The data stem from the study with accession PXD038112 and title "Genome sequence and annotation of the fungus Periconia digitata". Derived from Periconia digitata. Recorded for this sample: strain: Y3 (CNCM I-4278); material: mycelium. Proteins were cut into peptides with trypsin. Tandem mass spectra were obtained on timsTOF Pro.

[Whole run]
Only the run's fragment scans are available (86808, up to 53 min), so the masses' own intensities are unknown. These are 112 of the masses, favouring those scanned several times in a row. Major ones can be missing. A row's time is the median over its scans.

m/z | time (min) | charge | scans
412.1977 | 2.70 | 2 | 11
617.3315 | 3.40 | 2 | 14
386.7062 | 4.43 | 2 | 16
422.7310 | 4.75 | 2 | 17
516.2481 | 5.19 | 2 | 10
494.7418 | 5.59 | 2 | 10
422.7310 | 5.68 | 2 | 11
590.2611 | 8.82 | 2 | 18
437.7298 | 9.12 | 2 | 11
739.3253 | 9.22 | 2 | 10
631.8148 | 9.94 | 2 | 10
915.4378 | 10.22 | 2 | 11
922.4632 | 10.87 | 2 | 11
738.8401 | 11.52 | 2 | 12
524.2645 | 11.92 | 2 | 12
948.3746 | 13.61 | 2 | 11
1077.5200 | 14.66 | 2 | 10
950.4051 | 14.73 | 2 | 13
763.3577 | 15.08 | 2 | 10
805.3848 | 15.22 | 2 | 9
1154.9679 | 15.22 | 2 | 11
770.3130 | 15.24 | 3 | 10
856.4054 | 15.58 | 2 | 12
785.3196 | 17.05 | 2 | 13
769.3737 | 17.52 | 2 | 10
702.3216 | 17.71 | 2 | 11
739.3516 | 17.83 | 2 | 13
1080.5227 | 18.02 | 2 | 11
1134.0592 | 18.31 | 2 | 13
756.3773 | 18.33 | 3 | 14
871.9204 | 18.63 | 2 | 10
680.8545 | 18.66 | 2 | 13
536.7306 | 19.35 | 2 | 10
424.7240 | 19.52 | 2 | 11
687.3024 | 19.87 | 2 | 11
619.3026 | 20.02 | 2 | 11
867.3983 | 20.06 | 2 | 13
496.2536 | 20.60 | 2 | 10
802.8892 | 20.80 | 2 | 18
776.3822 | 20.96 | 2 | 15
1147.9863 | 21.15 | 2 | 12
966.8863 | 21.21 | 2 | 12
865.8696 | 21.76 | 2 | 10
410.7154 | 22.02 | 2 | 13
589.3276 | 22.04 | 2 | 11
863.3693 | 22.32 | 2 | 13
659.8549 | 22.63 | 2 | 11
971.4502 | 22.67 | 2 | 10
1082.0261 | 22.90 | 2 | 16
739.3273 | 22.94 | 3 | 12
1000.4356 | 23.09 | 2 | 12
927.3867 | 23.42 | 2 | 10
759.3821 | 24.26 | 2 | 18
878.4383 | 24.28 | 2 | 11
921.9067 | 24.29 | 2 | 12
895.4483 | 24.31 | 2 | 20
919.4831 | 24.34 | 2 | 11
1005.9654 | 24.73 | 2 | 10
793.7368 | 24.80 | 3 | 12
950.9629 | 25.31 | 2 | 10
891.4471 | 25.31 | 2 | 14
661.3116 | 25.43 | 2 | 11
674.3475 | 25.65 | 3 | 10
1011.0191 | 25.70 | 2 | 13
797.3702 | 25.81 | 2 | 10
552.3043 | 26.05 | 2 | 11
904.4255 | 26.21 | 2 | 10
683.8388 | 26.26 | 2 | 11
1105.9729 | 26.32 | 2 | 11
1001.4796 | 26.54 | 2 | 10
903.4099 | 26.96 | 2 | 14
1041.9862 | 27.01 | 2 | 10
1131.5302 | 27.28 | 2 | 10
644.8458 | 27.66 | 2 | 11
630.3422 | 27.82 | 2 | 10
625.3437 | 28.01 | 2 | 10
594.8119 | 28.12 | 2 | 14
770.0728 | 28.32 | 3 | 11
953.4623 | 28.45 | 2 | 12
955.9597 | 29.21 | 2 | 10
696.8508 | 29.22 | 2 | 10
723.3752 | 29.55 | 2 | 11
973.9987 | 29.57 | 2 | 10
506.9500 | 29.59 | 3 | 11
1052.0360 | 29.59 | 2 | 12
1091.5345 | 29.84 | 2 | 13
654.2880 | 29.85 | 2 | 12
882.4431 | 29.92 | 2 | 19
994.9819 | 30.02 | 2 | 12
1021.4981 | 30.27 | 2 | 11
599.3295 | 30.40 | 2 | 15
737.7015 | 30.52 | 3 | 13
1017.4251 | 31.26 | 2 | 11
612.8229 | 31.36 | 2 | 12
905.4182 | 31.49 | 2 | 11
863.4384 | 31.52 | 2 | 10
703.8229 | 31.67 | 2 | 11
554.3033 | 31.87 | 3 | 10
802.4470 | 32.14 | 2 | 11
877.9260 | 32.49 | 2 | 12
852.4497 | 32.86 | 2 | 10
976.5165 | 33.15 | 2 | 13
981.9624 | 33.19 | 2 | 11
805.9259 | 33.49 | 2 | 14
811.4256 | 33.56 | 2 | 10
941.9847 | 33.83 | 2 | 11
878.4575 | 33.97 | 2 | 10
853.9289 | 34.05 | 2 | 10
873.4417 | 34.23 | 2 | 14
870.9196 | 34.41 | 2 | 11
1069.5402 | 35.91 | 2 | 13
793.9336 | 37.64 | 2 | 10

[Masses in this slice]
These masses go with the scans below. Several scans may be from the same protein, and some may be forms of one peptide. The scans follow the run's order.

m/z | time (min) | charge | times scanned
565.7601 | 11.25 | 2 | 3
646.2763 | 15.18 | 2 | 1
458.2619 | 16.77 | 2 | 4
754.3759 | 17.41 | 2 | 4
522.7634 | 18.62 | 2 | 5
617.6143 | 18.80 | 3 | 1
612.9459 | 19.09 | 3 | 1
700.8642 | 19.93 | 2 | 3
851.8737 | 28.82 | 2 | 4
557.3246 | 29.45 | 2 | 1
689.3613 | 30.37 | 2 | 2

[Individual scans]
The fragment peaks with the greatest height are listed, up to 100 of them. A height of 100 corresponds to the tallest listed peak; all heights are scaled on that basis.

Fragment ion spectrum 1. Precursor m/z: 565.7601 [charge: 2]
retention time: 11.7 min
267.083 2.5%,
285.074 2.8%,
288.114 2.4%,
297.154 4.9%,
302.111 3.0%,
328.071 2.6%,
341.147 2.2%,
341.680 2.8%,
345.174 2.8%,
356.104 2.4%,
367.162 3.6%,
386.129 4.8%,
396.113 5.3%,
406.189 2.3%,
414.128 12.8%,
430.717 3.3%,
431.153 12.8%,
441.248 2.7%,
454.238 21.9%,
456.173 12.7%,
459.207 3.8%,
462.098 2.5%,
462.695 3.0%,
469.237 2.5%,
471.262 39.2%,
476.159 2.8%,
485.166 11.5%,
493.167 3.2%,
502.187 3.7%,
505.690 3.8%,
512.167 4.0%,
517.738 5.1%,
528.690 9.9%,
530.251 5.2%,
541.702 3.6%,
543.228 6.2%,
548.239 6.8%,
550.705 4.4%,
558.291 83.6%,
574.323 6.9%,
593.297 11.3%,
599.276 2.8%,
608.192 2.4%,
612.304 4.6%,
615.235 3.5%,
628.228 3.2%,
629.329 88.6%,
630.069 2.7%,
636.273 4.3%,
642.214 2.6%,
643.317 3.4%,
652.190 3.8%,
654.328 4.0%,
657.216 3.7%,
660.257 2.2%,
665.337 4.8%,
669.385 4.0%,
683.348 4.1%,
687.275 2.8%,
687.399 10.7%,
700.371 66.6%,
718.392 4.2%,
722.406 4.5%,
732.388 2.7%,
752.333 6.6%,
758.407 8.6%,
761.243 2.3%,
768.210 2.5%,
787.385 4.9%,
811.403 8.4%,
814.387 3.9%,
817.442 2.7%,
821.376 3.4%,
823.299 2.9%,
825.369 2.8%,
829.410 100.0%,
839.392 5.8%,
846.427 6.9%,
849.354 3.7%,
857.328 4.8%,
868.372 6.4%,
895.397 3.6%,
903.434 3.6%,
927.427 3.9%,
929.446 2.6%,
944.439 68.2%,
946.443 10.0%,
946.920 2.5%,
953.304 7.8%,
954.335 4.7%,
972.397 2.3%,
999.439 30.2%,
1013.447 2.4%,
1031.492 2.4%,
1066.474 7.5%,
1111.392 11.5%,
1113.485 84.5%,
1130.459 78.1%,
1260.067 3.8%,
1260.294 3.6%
Identified fragments: 471.26 y4 | 558.29 y5 +S | 629.33 y6 +A | 700.37 y7 +A | 829.41 y8 +E | 944.44 y9 +D | 302.11 b2 +WD | 431.15 b3 +E | 502.19 b4 +A | 660.26 b6 +AS | 454.24 y4-NH3 | 612.30 y6-NH3 | 683.35 y7-NH3 | 341.68 y7-H2O 2+ | 811.40 y8-H2O | 927.43 y9-NH3 | 297.15 internal-PQA
Likeliest peptide: WDEAASPQAR - 99%

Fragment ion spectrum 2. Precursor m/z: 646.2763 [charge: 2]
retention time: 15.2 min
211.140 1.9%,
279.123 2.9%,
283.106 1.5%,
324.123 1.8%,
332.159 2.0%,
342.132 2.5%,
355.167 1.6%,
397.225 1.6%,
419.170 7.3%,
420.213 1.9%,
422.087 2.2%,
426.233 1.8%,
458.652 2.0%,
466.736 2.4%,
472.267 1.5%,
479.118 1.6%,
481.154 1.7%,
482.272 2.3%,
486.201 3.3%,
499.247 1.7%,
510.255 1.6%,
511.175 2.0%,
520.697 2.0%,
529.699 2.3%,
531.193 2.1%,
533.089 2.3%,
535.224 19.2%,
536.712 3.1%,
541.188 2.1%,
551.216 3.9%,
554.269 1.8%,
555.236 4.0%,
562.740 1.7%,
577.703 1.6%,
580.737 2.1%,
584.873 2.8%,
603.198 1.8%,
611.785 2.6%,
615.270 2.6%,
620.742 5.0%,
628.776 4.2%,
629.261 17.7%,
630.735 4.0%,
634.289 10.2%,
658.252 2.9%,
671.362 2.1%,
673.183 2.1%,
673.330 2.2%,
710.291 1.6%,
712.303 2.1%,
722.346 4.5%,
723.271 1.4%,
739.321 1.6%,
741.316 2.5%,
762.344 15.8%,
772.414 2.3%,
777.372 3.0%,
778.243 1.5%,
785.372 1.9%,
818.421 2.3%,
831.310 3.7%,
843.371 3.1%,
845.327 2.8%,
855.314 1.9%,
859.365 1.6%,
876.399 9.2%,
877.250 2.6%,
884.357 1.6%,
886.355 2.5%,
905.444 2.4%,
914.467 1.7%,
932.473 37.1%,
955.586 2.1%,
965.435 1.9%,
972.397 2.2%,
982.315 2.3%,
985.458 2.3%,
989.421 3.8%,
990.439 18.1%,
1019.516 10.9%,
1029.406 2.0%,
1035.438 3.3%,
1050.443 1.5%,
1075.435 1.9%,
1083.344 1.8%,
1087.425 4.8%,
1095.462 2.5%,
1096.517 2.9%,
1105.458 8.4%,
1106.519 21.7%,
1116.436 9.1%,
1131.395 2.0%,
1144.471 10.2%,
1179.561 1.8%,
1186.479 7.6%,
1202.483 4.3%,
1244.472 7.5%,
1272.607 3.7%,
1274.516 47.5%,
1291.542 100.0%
Identified fragments: 535.22 y4 | 634.29 y5 +V | 762.34 y6 +Q | 876.40 y7 +N | 990.44 y8 +N | 1105.46 y9 +D | 658.25 b5 | 859.37 y7-NH3 | 739.32 b6-H2O | 855.31 b7-NH3 | 1291.54 precursor
Likeliest peptide: WDNNQVDNMR - 99%

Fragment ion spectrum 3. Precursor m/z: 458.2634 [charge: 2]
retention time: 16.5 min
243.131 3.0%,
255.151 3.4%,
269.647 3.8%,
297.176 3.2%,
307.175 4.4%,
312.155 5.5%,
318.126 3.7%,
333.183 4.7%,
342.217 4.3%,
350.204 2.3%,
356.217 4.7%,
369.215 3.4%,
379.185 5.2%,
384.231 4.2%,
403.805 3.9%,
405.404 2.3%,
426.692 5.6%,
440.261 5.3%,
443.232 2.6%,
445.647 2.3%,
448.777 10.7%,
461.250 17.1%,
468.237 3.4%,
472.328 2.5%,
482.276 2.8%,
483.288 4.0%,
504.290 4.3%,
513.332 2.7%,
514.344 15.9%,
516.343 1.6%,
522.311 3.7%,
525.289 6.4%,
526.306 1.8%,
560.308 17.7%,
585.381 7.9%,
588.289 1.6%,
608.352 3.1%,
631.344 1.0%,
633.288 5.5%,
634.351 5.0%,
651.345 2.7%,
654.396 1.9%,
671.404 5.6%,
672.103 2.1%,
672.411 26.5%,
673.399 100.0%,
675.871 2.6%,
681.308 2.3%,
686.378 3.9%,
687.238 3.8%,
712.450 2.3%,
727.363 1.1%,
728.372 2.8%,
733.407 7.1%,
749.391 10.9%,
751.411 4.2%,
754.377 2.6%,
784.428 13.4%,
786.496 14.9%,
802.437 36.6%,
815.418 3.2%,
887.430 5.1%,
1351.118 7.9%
Identified fragments: 333.18 y3 +ASR | 461.25 y4 +Q | 560.31 y5 +V | 673.40 y6 +L | 802.44 y7 +E | 243.13 b2 +LE | 356.22 b3 +L | 443.23 y4-H2O | 784.43 y7-H2O
Likeliest peptide: LELVQASR - 90%

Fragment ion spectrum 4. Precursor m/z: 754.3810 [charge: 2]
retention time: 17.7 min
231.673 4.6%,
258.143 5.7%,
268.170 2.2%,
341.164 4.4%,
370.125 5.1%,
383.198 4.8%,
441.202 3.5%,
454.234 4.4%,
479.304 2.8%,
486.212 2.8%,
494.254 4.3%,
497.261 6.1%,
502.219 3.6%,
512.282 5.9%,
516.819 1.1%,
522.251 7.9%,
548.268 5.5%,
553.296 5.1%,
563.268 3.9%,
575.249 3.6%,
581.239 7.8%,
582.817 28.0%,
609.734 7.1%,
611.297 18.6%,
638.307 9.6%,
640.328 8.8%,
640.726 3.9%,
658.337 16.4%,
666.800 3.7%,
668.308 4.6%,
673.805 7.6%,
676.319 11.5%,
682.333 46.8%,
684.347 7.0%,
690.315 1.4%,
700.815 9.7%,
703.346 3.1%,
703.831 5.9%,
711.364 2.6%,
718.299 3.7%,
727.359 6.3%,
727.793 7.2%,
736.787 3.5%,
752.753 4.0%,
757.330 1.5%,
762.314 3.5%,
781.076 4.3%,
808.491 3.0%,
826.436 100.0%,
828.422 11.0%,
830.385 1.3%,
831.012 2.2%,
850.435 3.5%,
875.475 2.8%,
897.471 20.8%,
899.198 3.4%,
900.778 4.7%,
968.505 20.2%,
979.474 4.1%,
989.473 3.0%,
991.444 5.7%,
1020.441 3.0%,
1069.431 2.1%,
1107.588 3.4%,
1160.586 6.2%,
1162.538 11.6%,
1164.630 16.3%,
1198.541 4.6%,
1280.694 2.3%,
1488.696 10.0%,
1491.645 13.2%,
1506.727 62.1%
Identified fragments: 658.34 y8 | 826.44 y10 +PA | 897.47 y11 +A | 968.51 y12 +A | 1164.63 y14 +PV | 582.82 y14 2+ | 640.33 y15 2+ +D | 441.20 b4 | 611.30 b6 +VA | 682.33 b7 +A | 850.44 b9 +PA | 1160.59 b13 | 711.36 y9-H2O | 522.25 b5-H2O
Likeliest peptide: VEDPVAAPAPAAASGGK - 99%

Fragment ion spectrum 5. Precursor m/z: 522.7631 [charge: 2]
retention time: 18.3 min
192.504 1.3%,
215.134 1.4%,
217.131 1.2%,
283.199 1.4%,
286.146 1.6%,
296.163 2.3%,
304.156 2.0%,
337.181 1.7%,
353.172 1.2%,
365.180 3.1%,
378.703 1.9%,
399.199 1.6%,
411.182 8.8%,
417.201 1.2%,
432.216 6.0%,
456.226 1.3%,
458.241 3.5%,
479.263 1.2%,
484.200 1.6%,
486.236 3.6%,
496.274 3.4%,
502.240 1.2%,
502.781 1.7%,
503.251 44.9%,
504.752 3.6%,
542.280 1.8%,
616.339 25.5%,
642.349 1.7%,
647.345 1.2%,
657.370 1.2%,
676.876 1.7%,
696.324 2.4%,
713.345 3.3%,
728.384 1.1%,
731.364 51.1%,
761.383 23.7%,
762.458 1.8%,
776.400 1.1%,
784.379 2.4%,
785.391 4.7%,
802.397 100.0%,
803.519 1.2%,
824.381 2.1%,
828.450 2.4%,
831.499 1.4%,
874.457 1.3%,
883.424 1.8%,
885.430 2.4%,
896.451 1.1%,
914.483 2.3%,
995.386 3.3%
Identified fragments: 304.16 y2 +ER | 432.22 y3 +Q | 503.25 y4 +A | 616.34 y5 +L | 731.36 y6 +D | 802.40 y7 +A | 458.24 y8 2+ +L | 542.28 b5 | 286.15 y2-H2O | 486.24 y4-NH3 | 713.35 y6-H2O | 784.38 y7-H2O | 785.39 y7-NH3 | 296.16 b3-H2O | 411.18 b4-H2O | 215.13 a2
Likeliest peptide: ELADLAQER - 99%

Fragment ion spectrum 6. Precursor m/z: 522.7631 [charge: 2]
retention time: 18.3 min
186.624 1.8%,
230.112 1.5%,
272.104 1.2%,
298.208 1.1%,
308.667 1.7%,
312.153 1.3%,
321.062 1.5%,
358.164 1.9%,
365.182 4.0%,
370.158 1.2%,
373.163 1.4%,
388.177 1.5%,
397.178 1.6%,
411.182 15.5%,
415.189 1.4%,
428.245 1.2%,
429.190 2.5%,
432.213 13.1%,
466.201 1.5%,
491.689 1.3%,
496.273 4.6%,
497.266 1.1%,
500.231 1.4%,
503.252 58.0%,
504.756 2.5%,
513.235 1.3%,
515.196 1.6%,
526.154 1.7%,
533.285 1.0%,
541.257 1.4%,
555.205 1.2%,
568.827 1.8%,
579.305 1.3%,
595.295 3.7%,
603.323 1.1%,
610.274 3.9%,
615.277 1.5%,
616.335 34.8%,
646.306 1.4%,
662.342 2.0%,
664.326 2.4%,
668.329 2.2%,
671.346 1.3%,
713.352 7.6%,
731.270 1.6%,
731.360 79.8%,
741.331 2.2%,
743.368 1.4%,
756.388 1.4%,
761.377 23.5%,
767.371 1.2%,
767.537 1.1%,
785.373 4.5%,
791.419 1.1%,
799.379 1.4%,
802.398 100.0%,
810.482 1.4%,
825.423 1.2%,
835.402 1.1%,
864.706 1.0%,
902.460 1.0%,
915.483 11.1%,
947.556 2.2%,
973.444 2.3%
Same precursor as scan 5 and at about the same time. The peaks in common include that scan's y3, y4, y5, y6 and y7.
Identified fragments: 432.21 y3 +QER | 503.25 y4 +A | 616.34 y5 +L | 731.36 y6 +D | 802.40 y7 +A | 915.48 y8 +L | 429.19 b4 | 415.19 y3-NH3 | 713.35 y6-H2O | 785.37 y7-NH3 | 411.18 b4-H2O
Likeliest peptide: ELADLAQER - 99%

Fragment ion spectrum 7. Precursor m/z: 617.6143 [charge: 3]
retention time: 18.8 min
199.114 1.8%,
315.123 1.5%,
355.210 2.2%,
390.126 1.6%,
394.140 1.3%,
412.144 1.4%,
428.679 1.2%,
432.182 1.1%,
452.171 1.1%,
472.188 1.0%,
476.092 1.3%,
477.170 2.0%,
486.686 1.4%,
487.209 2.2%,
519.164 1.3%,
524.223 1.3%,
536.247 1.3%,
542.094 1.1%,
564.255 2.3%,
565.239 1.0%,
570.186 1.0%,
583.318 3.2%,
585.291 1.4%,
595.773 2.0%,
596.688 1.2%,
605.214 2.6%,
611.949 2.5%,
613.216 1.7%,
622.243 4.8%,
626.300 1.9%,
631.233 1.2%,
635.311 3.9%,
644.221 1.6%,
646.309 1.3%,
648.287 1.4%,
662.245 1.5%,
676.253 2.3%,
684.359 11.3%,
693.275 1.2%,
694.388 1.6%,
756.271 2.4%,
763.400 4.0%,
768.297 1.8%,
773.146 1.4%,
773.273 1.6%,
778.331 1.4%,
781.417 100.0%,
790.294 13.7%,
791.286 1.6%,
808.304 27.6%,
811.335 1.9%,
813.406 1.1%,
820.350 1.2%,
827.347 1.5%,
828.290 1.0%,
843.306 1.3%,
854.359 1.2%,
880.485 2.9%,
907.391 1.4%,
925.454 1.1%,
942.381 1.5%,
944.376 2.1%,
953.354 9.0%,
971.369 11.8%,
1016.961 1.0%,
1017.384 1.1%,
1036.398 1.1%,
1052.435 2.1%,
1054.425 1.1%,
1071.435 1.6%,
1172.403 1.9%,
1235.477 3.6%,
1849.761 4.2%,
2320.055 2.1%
Identified fragments: 355.21 y3 +HAK | 583.32 y5 +VE | 684.36 y6 +T | 781.42 y7 +P | 880.49 y8 +V | 622.24 b5 | 693.28 b6 +A | 808.30 b7 +D | 971.37 b8 +Y | 763.40 y7-H2O | 605.21 b5-NH3 | 676.25 b6-NH3 | 790.29 b7-H2O | 791.29 b7-NH3 | 953.35 b8-H2O | 1052.44 b9-H2O | 611.95 precursor-NH3 3+ | 635.31 internal-PTVEHA
Likeliest peptide: QSYNEADYVPTVEHAK - 99%

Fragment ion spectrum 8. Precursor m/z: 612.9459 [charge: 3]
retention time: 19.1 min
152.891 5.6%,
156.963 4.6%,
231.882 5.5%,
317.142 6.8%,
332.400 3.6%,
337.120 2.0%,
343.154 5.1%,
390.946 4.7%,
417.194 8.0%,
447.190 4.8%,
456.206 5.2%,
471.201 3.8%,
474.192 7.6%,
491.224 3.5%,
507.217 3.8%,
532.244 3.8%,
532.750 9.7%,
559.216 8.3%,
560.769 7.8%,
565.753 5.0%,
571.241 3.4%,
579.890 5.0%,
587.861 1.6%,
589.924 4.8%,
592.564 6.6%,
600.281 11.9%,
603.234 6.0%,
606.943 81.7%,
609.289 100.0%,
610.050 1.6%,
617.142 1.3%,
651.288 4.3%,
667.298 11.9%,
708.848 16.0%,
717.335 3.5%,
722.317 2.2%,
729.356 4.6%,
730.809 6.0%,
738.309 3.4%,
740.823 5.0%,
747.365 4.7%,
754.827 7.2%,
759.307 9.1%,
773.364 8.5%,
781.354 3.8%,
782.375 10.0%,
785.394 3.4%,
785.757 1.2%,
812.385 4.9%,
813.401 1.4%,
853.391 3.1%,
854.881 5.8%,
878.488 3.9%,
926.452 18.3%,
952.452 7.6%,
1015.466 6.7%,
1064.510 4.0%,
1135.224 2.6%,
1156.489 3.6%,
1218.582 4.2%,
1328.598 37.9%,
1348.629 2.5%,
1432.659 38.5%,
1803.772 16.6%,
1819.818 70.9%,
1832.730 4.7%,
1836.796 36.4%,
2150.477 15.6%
Identified fragments: 812.39 y6 | 926.45 y7 +N | 532.24 y8 2+ +H | 560.77 y9 2+ +G | 609.29 y10 2+ +P | 1432.66 y12 +SQ | 781.35 y13 2+ +E | 854.88 y14 2+ +F | 456.21 b8 2+ | 600.28 y10-H2O 2+ | 1328.60 y11-NH3 | 474.19 b4-H2O | 603.23 b5-NH3 | 447.19 b8-H2O 2+ | 759.31 b13-NH3 2+ | 606.94 precursor-H2O 3+ | 491.22 internal-NFTQ
Likeliest peptide: QFESQPGHNFNFTQR - 90%

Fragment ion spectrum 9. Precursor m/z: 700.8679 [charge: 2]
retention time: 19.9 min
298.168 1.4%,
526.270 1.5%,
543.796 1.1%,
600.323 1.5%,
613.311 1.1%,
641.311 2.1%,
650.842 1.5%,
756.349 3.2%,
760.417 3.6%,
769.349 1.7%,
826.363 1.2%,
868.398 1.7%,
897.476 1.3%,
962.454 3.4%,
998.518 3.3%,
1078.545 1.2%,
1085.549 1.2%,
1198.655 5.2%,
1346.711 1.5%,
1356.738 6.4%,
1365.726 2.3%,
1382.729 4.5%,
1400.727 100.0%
Identified fragments: 760.42 y7 | 897.48 y8 +H | 998.52 y9 +T | 1085.55 y10 +S | 1198.66 y11 +L | 756.35 b7 | 1400.73 precursor
Likeliest peptide: TTLSTHDISNALK - 90%

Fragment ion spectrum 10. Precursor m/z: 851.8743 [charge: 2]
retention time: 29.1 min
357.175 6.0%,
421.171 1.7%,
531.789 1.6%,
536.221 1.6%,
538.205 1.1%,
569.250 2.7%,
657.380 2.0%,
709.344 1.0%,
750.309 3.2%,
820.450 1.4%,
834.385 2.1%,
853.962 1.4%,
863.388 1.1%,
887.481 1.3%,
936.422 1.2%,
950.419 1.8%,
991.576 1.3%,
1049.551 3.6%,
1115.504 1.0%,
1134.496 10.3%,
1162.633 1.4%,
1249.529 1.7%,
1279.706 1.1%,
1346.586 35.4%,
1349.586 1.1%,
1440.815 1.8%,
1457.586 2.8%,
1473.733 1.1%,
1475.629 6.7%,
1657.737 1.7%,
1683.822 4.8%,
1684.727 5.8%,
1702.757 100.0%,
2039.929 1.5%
Identified fragments: 536.22 y4 | 750.31 y6 +DV | 863.39 y7 +L | 950.42 y8 +S | 1134.50 y10 +PS | 1249.53 y11 +D | 1346.59 y12 +P | 1475.63 y13 +E | 357.18 b3 +LNE | 569.25 b5 +PD | 1457.59 y13-H2O | 936.42 b9-NH3 | 1702.76 precursor
Likeliest peptide: LNEPDPSSLDVDMDR - 99%

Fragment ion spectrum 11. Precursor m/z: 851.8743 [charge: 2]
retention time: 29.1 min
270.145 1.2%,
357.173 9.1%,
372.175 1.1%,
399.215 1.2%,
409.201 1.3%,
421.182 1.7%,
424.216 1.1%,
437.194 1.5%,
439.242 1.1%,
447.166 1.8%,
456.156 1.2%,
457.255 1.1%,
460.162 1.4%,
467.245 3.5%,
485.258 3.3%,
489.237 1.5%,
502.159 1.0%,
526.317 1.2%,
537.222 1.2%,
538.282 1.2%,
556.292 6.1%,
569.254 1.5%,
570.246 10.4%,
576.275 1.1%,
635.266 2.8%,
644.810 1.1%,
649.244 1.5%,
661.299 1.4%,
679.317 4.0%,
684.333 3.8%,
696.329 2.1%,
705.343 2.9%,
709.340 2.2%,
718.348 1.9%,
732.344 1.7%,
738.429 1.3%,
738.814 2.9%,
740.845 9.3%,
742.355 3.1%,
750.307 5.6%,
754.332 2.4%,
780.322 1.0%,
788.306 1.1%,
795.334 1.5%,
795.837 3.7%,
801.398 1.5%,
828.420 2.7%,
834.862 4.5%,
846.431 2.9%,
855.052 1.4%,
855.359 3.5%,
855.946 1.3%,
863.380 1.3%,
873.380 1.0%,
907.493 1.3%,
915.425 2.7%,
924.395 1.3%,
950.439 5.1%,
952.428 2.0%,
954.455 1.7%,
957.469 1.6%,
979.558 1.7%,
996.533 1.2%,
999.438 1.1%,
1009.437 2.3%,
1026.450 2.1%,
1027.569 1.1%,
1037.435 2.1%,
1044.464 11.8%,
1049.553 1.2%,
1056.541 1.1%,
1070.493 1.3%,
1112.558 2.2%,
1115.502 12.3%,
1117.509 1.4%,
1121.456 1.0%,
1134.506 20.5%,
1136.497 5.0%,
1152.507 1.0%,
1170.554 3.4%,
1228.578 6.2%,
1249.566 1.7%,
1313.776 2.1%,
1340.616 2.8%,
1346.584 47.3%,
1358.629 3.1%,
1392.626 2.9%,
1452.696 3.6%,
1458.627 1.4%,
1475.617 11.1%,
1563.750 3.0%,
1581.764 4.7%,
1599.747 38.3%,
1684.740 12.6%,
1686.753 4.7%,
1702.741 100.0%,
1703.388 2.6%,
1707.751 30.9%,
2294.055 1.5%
The same precursor as scan 10 and at about the same time. The peaks in common include that scan's b3, b5, y6, y7, y8, y10, y12 and y13.
Identified fragments: 421.18 y3 +MDR | 635.27 y5 +VD | 750.31 y6 +D | 863.38 y7 +L | 950.44 y8 +S | 1037.44 y9 +S | 1134.51 y10 +P | 1346.58 y12 +PD | 1475.62 y13 +E | 795.33 y14 2+ +N | 357.17 b3 +LNE | 569.25 b5 +PD | 1458.63 y13-NH3 | 437.19 b4-NH3 | 1702.74 precursor
Likeliest peptide: LNEPDPSSLDVDMDR - 99%

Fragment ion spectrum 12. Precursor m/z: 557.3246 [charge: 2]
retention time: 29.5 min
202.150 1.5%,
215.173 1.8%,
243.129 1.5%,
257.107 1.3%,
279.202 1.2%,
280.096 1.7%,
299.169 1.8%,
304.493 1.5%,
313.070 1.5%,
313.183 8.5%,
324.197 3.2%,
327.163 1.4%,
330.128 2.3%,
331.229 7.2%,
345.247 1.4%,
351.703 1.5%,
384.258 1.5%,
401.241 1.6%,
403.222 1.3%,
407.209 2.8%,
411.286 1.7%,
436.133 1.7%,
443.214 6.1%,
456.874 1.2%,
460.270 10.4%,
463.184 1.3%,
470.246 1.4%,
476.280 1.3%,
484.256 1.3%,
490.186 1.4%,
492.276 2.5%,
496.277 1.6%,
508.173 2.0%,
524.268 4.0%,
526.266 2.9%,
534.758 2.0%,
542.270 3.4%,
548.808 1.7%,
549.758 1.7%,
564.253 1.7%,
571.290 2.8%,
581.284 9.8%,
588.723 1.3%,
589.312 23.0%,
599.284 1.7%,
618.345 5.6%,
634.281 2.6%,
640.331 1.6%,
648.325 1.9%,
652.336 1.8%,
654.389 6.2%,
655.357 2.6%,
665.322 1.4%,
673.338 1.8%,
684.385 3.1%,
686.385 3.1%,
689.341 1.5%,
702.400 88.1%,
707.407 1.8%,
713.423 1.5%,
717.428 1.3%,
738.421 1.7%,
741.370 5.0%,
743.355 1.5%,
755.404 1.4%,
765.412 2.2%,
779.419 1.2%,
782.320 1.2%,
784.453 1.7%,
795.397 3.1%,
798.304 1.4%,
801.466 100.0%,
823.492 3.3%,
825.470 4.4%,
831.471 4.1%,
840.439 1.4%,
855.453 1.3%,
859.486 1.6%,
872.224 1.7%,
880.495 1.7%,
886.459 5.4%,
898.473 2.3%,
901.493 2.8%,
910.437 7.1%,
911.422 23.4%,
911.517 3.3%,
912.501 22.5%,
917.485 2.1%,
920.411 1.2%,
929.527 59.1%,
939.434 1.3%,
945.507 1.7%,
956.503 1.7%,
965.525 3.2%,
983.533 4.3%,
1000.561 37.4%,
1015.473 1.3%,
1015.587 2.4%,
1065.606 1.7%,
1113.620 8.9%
Identified fragments: 331.23 y3 +ALK | 460.27 y4 +E | 589.31 y5 +E | 702.40 y6 +L | 351.70 y6 2+ | 801.47 y7 +V | 401.24 y7 2+ | 929.53 y8 +Q | 1000.56 y9 +A | 313.18 b3 +LAQ | 654.39 b6 +VLE | 684.39 y6-H2O | 784.45 y7-NH3 | 911.52 y8-H2O | 912.50 y8-NH3 | 983.53 y9-NH3 | 492.28 y9-NH3 2+ | 765.41 b7-H2O | 548.81 precursor-NH3 2+ | 299.17 internal-AQV | 330.13 internal-EEA | 443.21 internal-LEEA
Likeliest peptide: LAQVLEEALK - 99%

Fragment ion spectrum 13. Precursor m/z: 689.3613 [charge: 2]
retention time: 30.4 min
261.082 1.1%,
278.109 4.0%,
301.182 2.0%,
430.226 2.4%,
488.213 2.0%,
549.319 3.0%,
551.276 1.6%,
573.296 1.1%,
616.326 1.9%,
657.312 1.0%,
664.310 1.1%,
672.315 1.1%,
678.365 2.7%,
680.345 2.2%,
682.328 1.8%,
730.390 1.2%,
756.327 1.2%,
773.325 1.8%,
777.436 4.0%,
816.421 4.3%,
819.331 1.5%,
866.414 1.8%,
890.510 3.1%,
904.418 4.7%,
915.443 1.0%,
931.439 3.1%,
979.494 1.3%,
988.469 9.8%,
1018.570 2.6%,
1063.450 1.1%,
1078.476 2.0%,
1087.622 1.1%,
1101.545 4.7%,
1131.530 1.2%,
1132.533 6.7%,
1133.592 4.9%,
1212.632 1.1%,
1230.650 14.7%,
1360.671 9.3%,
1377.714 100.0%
Identified fragments: 549.32 y5 | 678.37 y6 +E | 777.44 y7 +V | 890.51 y8 +L | 1018.57 y10 +GA | 1133.59 y11 +D | 1230.65 y12 +P | 488.21 b5 | 1212.63 y12-H2O | 680.35 precursor-H2O 2+ | 1377.71 precursor
Likeliest peptide: FPDGALVESTITK - 99%

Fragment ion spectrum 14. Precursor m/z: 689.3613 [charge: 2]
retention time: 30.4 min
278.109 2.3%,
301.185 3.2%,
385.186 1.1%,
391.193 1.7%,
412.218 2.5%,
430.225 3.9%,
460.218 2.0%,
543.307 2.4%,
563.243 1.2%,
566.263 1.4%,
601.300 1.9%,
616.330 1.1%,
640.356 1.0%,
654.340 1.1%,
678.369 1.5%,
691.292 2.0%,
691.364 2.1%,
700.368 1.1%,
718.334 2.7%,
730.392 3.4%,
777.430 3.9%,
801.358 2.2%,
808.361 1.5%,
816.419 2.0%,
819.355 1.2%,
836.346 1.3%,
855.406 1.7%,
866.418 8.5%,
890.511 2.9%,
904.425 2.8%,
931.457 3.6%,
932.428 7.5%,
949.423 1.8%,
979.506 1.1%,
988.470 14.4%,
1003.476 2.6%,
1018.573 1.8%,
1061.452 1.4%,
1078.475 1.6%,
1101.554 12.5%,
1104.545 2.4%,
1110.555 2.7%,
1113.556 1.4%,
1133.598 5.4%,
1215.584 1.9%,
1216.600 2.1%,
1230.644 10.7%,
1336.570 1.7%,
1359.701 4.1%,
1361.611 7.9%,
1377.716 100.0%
Same precursor as scan 13 and at about the same time. Recurring here: that scan's y6, y7, y8, y10, y11 and y12.
Identified fragments: 678.37 y6 | 777.43 y7 +V | 890.51 y8 +L | 1018.57 y10 +GA | 1133.60 y11 +D | 1230.64 y12 +P | 601.30 b6 | 700.37 b7 +V | 1377.72 precursor
Likeliest peptide: FPDGALVESTITK - 90%

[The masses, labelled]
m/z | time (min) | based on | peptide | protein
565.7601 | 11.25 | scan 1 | WDEAASPQAR | UBX domain-containing protein (A0A9W4XZ62)
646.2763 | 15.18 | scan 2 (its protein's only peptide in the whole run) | WDNNQVDNMR | ArfGap-domain-containing protein (A0A9W4UUJ3) (rests on one peptide)
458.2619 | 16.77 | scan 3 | LELVQASR | UBX domain-containing protein (A0A9W4XZ62)
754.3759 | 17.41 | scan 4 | VEDPVAAPAPAAASGGK | UBX domain-containing protein (A0A9W4XZ62)
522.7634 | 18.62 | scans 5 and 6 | ELADLAQER | UBX domain-containing protein (A0A9W4XZ62)
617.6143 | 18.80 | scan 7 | QSYNEADYVPTVEHAK | UBX domain-containing protein (A0A9W4XZ62)
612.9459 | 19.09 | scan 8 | QFESQPGHNFNFTQR | UBX domain-containing protein (A0A9W4XZ62)
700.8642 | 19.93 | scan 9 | TTLSTHDISNALK | TBP-associated factor 6 (A0A9W4U5V9)
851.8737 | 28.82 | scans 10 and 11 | LNEPDPSSLDVDMDR | UBX domain-containing protein (A0A9W4XZ62)
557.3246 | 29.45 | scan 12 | LAQVLEEALK | TBP-associated factor 6 (A0A9W4U5V9)
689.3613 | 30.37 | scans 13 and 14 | FPDGALVESTITK | UBX domain-containing protein (A0A9W4XZ62)

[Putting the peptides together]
- Scans 1, 3, 4, 5, 6, 7, 8, 10, 11, 13 and 14: 8 peptides of UBX domain-containing protein (PDIGIT_LOCUS14649, A0A9W4XZ62). These scans cover residues 68-75, 107-121, 240-254, 318-333, 353-361, 379-391, 455-464 and 483-499 of its 536 residues.
- Scans 9 and 12: 2 peptides of TBP-associated factor 6 (PDIGIT_LOCUS2614, A0A9W4U5V9). These scans cover residues 38-47 and 55-67 of its 468 residues.